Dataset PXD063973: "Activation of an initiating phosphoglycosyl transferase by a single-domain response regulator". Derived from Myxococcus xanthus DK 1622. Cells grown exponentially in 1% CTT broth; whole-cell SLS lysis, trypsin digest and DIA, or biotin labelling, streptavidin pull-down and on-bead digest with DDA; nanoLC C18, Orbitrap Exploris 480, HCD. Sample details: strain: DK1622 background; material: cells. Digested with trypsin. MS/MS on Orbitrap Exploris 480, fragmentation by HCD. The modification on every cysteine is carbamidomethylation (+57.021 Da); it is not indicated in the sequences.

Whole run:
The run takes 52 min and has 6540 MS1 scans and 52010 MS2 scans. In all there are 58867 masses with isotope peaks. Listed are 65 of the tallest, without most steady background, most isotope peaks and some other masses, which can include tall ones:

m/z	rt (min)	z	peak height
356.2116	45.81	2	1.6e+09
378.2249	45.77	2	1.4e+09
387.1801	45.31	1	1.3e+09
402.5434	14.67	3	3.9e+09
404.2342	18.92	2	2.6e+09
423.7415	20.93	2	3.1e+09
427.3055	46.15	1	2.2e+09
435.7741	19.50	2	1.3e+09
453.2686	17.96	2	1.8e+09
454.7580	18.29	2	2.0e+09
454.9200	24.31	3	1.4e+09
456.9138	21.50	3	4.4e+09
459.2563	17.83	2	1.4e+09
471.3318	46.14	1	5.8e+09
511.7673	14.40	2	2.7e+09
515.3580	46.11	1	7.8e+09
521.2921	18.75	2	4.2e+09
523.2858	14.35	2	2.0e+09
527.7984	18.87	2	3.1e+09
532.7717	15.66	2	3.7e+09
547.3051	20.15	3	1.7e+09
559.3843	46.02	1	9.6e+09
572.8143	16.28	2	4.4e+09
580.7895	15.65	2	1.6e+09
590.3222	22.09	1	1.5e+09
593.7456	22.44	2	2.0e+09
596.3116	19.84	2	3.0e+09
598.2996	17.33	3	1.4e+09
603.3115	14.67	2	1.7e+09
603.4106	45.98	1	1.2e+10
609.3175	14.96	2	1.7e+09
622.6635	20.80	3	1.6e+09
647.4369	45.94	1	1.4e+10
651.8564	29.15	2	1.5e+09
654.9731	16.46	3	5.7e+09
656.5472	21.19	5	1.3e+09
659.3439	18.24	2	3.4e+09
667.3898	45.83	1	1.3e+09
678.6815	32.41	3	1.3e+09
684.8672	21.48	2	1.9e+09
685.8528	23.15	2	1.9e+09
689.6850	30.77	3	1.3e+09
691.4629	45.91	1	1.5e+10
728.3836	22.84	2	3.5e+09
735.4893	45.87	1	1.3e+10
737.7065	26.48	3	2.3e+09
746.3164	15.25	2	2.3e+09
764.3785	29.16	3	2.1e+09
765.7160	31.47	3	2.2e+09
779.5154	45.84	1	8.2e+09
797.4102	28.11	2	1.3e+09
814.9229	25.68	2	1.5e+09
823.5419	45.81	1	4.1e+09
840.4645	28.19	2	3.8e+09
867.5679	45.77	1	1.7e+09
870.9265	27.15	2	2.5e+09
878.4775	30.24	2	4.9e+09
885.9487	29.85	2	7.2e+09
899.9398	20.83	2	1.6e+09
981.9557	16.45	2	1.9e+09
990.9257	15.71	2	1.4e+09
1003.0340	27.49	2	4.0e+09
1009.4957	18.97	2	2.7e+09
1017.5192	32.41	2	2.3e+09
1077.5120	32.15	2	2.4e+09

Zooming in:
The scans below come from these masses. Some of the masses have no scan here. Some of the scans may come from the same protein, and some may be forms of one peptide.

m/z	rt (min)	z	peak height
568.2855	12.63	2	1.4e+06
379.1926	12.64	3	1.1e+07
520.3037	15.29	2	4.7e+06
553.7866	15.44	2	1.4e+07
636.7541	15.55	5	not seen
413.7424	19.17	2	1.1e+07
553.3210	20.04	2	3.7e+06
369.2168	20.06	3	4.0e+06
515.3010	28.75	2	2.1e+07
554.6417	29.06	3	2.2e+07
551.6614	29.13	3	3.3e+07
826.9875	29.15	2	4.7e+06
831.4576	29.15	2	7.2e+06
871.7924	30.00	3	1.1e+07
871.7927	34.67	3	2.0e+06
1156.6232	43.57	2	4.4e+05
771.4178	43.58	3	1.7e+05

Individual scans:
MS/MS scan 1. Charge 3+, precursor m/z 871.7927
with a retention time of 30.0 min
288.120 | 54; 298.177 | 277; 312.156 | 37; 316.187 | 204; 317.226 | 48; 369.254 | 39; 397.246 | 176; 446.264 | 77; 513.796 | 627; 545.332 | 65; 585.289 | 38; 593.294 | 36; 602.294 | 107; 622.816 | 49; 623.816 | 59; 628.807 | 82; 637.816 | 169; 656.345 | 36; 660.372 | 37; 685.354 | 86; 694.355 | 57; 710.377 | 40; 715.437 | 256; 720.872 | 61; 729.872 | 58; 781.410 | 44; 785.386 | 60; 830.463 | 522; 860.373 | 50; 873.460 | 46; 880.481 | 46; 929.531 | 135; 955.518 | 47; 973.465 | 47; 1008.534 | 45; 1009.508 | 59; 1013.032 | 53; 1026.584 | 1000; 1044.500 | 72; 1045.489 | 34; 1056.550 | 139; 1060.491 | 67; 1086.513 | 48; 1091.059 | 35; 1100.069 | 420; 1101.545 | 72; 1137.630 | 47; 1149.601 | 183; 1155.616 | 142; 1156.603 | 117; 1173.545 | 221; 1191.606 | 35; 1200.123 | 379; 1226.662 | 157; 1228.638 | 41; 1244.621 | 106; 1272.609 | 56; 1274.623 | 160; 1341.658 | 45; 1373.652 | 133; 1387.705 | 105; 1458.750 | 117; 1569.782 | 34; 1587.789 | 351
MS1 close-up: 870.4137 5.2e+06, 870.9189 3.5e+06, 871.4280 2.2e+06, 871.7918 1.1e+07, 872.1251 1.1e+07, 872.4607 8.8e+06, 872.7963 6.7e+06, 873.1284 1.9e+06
Putative peptide: TLTVSSDEVRDALAEPVN[Deamidated]GIVEAVK [firm, 99%]
From: Cell shape-determining protein MreB (mreB, A0A7Y4M679)
Peak identities: [(446.264, "y4"), (545.332, "y5"), (715.437, "y7"), (830.463, "y8"), (929.531, "y9"), (1026.584, "y10"), (513.796, "y10^2"), (1155.616, "y11"), (1226.662, "y12"), (955.518, "y18^2"), (1013.032, "y19^2"), (1056.550, "y20^2"), (1100.069, "y21^2"), (1149.601, "y22^2"), (1200.123, "y23^2"), (316.187, "b3"), (602.294, "b11^2"), (1274.623, "b12"), (637.816, "b12^2"), (1387.705, "b13"), (694.355, "b13^2"), (1458.750, "b14"), (729.872, "b14^2"), (1587.789, "b15"), (1137.630, "y11-18"), (1091.059, "y21-18^2"), (1191.606, "y23-17^2"), (298.177, "b3-18"), (397.246, "b4-18"), (593.294, "b11-18^2"), (628.807, "b12-18^2"), (685.354, "b13-18^2"), (720.872, "b14-18^2"), (1569.782, "b15-18"), (785.386, "b15-18^2"), (312.156, "int PVN[Deamidated]")]

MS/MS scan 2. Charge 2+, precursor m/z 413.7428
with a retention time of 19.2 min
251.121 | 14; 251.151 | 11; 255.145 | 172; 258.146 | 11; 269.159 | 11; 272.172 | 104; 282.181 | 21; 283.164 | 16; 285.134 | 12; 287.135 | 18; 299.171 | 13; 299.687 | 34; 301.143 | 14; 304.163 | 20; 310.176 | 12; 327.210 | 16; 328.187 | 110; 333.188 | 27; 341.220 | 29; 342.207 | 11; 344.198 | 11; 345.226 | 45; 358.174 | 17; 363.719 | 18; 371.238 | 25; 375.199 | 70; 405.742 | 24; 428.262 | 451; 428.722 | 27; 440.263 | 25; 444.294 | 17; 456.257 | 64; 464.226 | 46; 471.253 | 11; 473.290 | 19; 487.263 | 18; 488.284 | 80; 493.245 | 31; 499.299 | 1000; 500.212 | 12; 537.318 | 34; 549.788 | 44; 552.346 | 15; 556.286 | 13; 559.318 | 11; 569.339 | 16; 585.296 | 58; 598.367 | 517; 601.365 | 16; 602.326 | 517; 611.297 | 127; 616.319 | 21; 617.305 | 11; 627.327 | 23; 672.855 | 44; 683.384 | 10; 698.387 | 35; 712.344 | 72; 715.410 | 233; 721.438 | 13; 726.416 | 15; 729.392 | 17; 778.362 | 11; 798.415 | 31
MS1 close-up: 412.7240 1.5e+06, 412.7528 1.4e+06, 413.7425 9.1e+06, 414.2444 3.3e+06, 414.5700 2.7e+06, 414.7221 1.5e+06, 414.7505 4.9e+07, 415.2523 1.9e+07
Putative peptide: DLVAGVPR [firm, 99%]
From: Cell shape-determining protein MreB (mreB, A0A7Y4M679)
Peak identities: [(272.172, "y2"), (371.238, "y3"), (428.262, "y4"), (499.299, "y5"), (598.367, "y6"), (299.687, "y6^2"), (328.187, "b3"), (255.145, "y2-17"), (310.176, "b3-18"), (341.220, "int LVAG")]
Probably mixed in: ITFMASR, 2+, precursor 413.22. Ions: y3 333.188, y4 464.226, b4 493.245, y5 611.297, y6 712.344

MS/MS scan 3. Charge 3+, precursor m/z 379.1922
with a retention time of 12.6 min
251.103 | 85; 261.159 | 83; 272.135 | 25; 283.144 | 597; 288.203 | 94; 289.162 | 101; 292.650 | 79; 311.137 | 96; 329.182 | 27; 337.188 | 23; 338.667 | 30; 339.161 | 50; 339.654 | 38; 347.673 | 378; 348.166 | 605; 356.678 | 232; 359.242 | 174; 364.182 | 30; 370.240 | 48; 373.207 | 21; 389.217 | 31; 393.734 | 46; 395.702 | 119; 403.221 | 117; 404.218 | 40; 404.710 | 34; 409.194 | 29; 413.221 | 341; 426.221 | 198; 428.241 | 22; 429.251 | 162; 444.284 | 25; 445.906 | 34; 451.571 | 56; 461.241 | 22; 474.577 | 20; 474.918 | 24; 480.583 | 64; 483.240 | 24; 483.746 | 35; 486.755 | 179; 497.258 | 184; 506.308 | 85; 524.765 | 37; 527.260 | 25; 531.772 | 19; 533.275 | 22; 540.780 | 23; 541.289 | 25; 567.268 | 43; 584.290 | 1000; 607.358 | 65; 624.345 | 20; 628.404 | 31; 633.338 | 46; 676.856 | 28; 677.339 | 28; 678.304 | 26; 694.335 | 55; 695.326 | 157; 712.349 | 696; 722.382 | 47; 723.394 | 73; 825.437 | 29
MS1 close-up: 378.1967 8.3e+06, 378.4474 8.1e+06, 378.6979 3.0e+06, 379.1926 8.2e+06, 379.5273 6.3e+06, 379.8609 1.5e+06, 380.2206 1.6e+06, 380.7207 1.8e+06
Putative peptide: YFIQSAHNR [firm, 99%]
From: Cell shape-determining protein MreB (mreB, A0A7Y4M679)
Peak identities: [(289.162, "y2"), (426.221, "y3"), (497.258, "y4"), (584.290, "y5"), (292.650, "y5^2"), (712.349, "y6"), (356.678, "y6^2"), (825.437, "y7"), (413.221, "y7^2"), (486.755, "y8^2"), (311.137, "b2"), (272.135, "y2-17"), (409.194, "y3-17"), (567.268, "y5-17"), (694.335, "y6-18"), (695.326, "y6-17"), (347.673, "y6-18^2"), (348.166, "y6-17^2"), (404.218, "y7-18^2"), (404.710, "y7-17^2"), (283.144, "a2"), (261.159, "int FI"), (329.182, "int IQS"), (389.217, "int FIQ")]
Probably mixed in: ASSGKNDKDTFALR, 4+, precursor 378.20. Ions: y2 288.203, y3 359.242, y4 506.308, y5 607.358, y6 722.382

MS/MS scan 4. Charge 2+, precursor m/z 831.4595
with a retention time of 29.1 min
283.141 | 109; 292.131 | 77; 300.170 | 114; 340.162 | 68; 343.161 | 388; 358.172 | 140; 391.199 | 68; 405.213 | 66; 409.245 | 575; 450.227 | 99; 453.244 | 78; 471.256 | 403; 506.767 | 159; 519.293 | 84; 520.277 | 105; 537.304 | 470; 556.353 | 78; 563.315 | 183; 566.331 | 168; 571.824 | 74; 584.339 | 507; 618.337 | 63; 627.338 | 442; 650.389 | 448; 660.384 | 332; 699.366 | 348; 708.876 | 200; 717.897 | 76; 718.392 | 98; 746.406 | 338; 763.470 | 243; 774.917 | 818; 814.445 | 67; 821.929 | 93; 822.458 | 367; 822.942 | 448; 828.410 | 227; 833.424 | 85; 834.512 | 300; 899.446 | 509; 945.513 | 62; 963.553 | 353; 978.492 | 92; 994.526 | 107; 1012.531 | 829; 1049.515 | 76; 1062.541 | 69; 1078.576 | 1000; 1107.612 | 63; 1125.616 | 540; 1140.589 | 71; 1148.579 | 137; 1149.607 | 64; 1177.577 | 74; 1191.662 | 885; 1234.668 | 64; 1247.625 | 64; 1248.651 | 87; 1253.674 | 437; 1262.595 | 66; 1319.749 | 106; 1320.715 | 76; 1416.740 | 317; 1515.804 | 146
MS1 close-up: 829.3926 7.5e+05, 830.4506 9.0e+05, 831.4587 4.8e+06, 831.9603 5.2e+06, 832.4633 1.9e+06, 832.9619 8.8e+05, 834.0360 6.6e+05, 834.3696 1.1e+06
Putative peptide: IGGDKLDEAIIQYVK [firm, 99%]
From: Cell shape-determining protein MreB (mreB, A0A7Y4M679)
Peak identities: [(409.245, "y3"), (537.304, "y4"), (650.389, "y5"), (763.470, "y6"), (834.512, "y7"), (963.553, "y8"), (1078.576, "y9"), (1191.662, "y10"), (1319.749, "y11"), (660.384, "y11^2"), (717.897, "y12^2"), (746.406, "y13^2"), (774.917, "y14^2"), (343.161, "b4"), (471.256, "b5"), (584.339, "b6"), (699.366, "b7"), (828.410, "b8"), (899.446, "b9"), (450.227, "b9^2"), (1012.531, "b10"), (506.767, "b10^2"), (1125.616, "b11"), (563.315, "b11^2"), (1253.674, "b12"), (627.338, "b12^2"), (1416.740, "b13"), (708.876, "b13^2"), (1515.804, "b14"), (519.293, "y4-18"), (520.277, "y4-17"), (453.244, "b5-18"), (566.331, "b6-18"), (994.526, "b10-18"), (1107.612, "b11-18"), (618.337, "b12-18^2"), (822.458, "precursor-18^2"), (822.942, "precursor-17^2"), (292.131, "int QY"), (358.172, "int GGDK"), (391.199, "int QYV"), (405.213, "int IQY")]

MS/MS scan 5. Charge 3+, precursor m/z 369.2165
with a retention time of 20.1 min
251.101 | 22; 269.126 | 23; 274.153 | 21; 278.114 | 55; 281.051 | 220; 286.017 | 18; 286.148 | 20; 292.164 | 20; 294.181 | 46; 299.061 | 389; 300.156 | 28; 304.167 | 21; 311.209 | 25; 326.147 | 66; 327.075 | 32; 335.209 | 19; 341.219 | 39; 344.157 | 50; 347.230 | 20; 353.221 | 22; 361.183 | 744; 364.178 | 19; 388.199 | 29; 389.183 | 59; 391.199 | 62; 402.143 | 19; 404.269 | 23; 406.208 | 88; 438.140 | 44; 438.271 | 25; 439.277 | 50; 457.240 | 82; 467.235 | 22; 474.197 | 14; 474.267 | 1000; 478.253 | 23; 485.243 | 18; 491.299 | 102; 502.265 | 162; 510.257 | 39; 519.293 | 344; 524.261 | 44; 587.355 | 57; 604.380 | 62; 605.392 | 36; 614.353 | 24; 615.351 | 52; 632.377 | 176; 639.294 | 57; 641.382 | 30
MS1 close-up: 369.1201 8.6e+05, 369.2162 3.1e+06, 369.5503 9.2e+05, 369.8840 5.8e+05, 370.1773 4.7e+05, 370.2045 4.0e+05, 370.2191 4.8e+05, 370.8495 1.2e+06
Putative peptide: KYNLLIGER [firm, 99%]
From: Cell shape-determining protein MreB (mreB, A0A7Y4M679)
Peak identities: [(361.183, "y3"), (474.267, "y4"), (587.355, "y5"), (294.181, "y5^2"), (292.164, "b2"), (406.208, "b3"), (519.293, "b4"), (632.377, "b5"), (286.148, "y2-18"), (344.157, "y3-17"), (457.240, "y4-17"), (274.153, "b2-18"), (388.199, "b3-18"), (389.183, "b3-17"), (502.265, "b4-17"), (615.351, "b5-17"), (491.299, "a4"), (604.380, "a5"), (278.114, "int YN"), (300.156, "int IGE"), (341.219, "int NLL"), (391.199, "int YNL")]

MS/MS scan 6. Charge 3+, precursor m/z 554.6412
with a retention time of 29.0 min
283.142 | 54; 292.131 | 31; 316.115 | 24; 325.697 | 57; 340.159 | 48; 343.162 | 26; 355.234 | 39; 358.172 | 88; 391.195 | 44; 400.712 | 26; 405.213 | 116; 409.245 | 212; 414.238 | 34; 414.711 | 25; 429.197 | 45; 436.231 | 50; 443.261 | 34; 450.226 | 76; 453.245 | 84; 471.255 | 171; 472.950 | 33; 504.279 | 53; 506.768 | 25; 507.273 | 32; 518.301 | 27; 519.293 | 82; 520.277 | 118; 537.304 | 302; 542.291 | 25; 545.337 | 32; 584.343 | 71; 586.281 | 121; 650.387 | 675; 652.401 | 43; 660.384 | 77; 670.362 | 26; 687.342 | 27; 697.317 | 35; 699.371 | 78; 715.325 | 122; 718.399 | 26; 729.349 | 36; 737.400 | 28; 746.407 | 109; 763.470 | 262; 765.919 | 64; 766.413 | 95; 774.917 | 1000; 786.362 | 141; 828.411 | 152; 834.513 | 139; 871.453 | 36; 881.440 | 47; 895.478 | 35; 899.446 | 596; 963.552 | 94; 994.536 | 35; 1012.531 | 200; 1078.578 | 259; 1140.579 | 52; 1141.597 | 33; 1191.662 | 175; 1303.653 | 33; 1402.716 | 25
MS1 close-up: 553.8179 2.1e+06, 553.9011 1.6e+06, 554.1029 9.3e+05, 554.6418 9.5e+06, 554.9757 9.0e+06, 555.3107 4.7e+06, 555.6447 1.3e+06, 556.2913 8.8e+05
Same neutral mass as scan 4, at another charge and at about the same time. The peaks in common include that scan's y6, y7, y8, y9, y10, y11^2, y13^2 and y14^2.
Putative peptide: IGGDKLDEAIIQYVK [firm, 99%]
From: Cell shape-determining protein MreB (mreB, A0A7Y4M679)
Peak identities: [(409.245, "y3"), (537.304, "y4"), (650.387, "y5"), (325.697, "y5^2"), (763.470, "y6"), (834.513, "y7"), (963.552, "y8"), (1078.578, "y9"), (1191.662, "y10"), (660.384, "y11^2"), (746.407, "y13^2"), (774.917, "y14^2"), (343.162, "b4"), (471.255, "b5"), (584.343, "b6"), (699.371, "b7"), (828.411, "b8"), (414.711, "b8^2"), (899.446, "b9"), (450.226, "b9^2"), (1012.531, "b10"), (506.768, "b10^2"), (519.293, "y4-18"), (520.277, "y4-17"), (737.400, "y13-18^2"), (765.919, "y14-18^2"), (453.245, "b5-18"), (881.440, "b9-18"), (443.261, "a5"), (871.453, "a9"), (292.131, "int QY"), (316.115, "int DEA"), (355.234, "int IIQ"), (358.172, "int GGDK"), (391.195, "int QYV"), (405.213, "int IQY"), (414.238, "int GDKL"), (429.197, "int LDEA"), (504.279, "int IQYV"), (518.301, "int IIQY"), (507.273, "b10^2 isotope")]

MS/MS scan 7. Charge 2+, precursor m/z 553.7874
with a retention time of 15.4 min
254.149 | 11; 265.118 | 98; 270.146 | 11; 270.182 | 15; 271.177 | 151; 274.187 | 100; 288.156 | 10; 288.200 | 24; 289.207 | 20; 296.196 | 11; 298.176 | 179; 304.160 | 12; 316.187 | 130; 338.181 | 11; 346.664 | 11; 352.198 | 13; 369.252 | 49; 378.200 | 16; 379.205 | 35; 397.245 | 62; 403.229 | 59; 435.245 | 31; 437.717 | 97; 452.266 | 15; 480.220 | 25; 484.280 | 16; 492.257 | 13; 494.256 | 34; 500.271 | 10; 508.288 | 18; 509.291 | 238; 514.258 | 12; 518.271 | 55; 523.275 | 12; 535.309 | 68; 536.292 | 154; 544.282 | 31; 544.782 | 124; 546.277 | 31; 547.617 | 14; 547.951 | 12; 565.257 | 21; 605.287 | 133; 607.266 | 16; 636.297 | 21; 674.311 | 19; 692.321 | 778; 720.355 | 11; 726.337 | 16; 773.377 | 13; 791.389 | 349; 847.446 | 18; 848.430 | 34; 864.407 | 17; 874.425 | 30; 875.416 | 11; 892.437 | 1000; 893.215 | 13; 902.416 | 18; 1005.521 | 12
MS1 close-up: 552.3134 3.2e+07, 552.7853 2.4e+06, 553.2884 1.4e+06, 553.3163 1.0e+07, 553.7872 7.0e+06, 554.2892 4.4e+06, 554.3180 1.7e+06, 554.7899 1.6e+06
Putative peptide: TLTVSSDEVR [firm, 99%]
From: Cell shape-determining protein MreB (mreB, A0A7Y4M679)
Peak identities: [(274.187, "y2"), (403.229, "y3"), (605.287, "y5"), (692.321, "y6"), (346.664, "y6^2"), (791.389, "y7"), (892.437, "y8"), (1005.521, "y9"), (316.187, "b3"), (674.311, "y6-18"), (773.377, "y7-18"), (874.425, "y8-18"), (875.416, "y8-17"), (437.717, "y8-18^2"), (494.256, "y9-18^2"), (298.176, "b3-18"), (397.245, "b4-18"), (484.280, "b5-18"), (544.782, "precursor-18^2"), (270.146, "int TVS-18"), (288.156, "int TVS")]

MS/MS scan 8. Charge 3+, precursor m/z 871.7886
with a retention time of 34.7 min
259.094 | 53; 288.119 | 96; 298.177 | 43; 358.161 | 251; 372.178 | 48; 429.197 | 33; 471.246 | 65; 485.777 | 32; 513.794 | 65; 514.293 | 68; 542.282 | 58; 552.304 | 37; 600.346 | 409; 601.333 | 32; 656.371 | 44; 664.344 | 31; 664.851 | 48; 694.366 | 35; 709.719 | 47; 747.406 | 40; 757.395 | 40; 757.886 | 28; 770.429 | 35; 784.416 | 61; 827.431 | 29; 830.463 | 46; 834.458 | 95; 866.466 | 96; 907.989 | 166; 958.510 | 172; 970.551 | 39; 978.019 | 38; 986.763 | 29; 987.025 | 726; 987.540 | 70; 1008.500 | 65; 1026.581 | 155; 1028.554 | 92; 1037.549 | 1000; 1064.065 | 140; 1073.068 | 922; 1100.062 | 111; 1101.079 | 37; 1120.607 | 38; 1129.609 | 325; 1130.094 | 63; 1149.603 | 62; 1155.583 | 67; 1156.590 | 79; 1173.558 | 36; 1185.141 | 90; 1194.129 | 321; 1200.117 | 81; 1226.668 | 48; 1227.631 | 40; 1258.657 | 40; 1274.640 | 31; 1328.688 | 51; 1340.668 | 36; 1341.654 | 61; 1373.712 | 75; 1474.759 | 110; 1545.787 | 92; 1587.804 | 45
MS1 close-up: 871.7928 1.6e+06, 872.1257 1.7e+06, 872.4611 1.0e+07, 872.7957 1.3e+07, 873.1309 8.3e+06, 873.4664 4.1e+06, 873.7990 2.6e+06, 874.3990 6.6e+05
Same precursor as scan 1, but 5 min later. Recurring here: scan 1's b15, y8, y10, y10^2, y12, y21^2, y22^2 and y23^2.
Putative peptide: TLTVSSDEVRDALAEPVN[Deamidated]GIVEAVK [tentative, 60%]
From: Cell shape-determining protein MreB (mreB, A0A7Y4M679), if the peptide is right
Peak identities: [(830.463, "y8"), (1026.581, "y10"), (513.794, "y10^2"), (1226.668, "y12"), (1100.062, "y21^2"), (1149.603, "y22^2"), (1200.117, "y23^2"), (1274.640, "b12"), (694.366, "b13^2"), (1587.804, "b15"), (298.177, "b3-18"), (514.293, "y10^2 isotope")]

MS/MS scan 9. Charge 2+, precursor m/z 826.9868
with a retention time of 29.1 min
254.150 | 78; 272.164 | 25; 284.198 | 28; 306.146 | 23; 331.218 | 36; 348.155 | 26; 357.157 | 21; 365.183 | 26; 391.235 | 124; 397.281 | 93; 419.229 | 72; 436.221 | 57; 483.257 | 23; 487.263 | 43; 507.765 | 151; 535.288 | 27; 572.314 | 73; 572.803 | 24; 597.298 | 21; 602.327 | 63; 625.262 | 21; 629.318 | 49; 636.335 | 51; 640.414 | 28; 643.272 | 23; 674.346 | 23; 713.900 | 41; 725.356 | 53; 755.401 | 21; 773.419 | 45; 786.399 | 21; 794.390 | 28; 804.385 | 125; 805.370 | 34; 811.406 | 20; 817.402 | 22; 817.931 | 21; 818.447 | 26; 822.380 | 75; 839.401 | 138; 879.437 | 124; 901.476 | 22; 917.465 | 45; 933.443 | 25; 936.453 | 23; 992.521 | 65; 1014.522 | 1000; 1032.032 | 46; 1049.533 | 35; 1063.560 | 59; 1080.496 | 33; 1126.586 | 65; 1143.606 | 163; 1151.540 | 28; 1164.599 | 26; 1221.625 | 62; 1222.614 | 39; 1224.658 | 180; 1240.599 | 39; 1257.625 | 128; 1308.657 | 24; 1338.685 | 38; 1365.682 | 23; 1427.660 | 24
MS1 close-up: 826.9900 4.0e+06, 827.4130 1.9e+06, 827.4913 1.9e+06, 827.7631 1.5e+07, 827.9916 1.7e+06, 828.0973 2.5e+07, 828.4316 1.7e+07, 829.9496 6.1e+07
Putative peptide: IIIGIPSGITEVERR [good, 90%]
From: Cell shape-determining protein MreB (mreB, A0A7Y4M679)
Peak identities: [(331.218, "y2"), (1143.606, "y10"), (713.900, "y13^2"), (397.281, "b4"), (1126.586, "y10-17")]

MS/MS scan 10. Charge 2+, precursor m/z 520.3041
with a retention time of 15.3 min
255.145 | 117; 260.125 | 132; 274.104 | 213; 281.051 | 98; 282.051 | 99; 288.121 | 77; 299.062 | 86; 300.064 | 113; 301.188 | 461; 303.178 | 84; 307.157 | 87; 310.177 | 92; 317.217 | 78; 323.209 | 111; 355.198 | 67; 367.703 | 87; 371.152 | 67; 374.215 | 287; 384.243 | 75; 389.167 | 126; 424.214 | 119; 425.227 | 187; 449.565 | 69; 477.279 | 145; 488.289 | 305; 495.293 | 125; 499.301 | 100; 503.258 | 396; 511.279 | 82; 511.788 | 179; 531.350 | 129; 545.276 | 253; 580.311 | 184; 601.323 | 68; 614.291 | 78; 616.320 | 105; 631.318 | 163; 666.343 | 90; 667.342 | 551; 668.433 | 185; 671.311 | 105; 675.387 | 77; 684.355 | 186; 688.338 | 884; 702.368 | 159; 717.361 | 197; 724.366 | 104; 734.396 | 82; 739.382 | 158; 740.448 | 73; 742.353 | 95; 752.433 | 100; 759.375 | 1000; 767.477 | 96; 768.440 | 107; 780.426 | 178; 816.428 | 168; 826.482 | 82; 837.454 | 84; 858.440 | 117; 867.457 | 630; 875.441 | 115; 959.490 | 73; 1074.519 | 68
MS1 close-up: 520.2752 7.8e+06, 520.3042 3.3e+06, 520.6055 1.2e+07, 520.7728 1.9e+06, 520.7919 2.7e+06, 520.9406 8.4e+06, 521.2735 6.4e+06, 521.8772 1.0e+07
Putative peptide: GRDLVAGVPR [good, 90%]
From: Cell shape-determining protein MreB (mreB, A0A7Y4M679)
Peak identities: [(499.301, "y5"), (826.482, "y8"), (768.440, "b8"), (255.145, "y2-17"), (511.788, "precursor-17^2")]
Probably mixed in: LVTTADTVAGQEAQR, 3+, precursor 520.60. Ions: y2 303.178, y3 374.215, y4 503.258, b6 601.323, y5 631.318, y6 688.338, b7 702.368, y7 759.375, y8 858.440, y9 959.490, y10 1074.519

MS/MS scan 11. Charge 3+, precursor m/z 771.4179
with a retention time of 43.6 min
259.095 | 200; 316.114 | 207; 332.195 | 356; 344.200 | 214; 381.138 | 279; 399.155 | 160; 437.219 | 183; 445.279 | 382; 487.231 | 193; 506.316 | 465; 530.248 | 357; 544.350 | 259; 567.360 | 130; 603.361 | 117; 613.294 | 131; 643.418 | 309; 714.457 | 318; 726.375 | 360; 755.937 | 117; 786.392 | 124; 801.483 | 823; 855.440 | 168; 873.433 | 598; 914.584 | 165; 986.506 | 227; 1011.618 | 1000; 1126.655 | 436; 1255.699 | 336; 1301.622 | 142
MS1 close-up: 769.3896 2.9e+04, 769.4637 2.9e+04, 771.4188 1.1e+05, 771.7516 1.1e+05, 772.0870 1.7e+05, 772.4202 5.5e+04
Putative peptide: EETGLPVFLAEDPLSAVVIGAGK [firm, 99%]
From: Cell shape-determining protein MreB (mreB, A0A7Y4M679)
Peak identities: [(332.195, "y4"), (445.279, "y5"), (544.350, "y6"), (643.418, "y7"), (714.457, "y8"), (801.483, "y9"), (914.584, "y10"), (1011.618, "y11"), (506.316, "y11^2"), (1126.655, "y12"), (1255.699, "y13"), (259.095, "b2"), (530.248, "b5"), (726.375, "b7"), (873.433, "b8"), (1301.622, "b12"), (399.155, "b4-18"), (855.440, "b8-18"), (316.114, "int AED"), (344.200, "int PVF")]

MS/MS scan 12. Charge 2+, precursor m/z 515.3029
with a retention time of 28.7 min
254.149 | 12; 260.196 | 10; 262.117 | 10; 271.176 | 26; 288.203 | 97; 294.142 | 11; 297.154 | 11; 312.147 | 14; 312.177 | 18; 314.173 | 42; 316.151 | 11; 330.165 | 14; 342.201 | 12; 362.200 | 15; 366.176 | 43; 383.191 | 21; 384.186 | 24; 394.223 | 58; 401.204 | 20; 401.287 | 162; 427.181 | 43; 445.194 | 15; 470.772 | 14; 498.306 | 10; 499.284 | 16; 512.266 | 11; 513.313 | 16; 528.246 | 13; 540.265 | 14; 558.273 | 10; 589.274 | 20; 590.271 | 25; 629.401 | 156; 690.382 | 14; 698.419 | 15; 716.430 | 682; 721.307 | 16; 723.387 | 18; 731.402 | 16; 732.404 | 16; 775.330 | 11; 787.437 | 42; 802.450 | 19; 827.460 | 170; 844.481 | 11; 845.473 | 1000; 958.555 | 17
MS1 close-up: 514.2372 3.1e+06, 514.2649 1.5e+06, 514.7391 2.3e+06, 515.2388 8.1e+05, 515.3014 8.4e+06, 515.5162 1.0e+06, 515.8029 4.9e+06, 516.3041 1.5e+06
Putative peptide: ALESLDILR [firm, 99%]
From: Cell shape-determining protein MreB (mreB, A0A7Y4M679)
Peak identities: [(288.203, "y2"), (401.287, "y3"), (629.401, "y5"), (716.430, "y6"), (845.473, "y7"), (958.555, "y8"), (314.173, "b3"), (401.204, "b4"), (271.176, "y2-17"), (498.306, "y4-18"), (499.284, "y4-17"), (698.419, "y6-18"), (827.460, "y7-18"), (470.772, "y8-18^2"), (383.191, "b4-18"), (316.151, "int SLD"), (330.165, "int LES"), (342.201, "int LDI"), (445.194, "int ESLD")]

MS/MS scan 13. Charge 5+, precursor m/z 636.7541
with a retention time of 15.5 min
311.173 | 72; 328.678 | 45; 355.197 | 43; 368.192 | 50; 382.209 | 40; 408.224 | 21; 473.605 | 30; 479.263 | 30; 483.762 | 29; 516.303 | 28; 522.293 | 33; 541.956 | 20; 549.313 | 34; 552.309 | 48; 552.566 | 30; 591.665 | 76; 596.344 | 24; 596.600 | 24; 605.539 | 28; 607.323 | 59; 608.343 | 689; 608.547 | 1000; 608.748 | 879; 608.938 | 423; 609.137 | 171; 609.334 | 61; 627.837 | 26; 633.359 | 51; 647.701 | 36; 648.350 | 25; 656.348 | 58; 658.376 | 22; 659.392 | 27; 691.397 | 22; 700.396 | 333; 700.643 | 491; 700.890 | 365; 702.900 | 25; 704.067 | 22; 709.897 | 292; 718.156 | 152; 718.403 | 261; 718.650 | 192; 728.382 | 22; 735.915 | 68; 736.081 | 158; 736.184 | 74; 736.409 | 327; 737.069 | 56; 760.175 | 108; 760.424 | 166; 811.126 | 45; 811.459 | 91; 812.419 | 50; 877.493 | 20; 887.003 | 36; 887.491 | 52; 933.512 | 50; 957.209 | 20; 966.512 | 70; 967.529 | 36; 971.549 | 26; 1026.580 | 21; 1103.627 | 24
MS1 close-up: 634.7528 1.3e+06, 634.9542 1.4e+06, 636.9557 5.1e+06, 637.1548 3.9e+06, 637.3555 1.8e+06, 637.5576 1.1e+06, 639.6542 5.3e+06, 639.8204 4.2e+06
Putative peptide: no confident match

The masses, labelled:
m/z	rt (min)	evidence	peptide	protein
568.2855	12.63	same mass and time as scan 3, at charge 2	YFIQSAHNR	mreB
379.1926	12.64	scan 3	YFIQSAHNR	mreB
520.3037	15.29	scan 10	GRDLVAGVPR	mreB
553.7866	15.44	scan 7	TLTVSSDEVR	mreB
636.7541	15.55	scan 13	no label	-
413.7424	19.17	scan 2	DLVAGVPR	mreB
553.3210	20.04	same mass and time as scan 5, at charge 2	KYNLLIGER	mreB
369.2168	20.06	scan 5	KYNLLIGER	mreB
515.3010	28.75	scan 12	ALESLDILR	mreB
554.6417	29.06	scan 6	IGGDKLDEAIIQYVK	mreB
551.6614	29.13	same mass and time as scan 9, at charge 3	IIIGIPSGITEVERR	mreB
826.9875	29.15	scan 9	IIIGIPSGITEVERR	mreB
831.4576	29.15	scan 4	IGGDKLDEAIIQYVK	mreB
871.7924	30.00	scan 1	TLTVSSDEVRDALAEPVN[Deamidated]GIVEAVK	mreB
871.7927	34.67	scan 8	TLTVSSDEVRDALAEPVN[Deamidated]GIVEAVK (uncertain)	mreB, if the peptide is right
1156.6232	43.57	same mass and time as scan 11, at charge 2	EETGLPVFLAEDPLSAVVIGAGK	mreB
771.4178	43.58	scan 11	EETGLPVFLAEDPLSAVVIGAGK	mreB

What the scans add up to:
- Scans 1, 2, 3, 4, 5, 6, 7, 9, 10, 11 and 12: 10 peptides of Cell shape-determining protein MreB (mreB, A0A7Y4M679). These scans cover residues 92-100, 108-122, 187-201, 203-211, 236-270 and 307-338 of its 344 residues. Scan 8 may belong here too.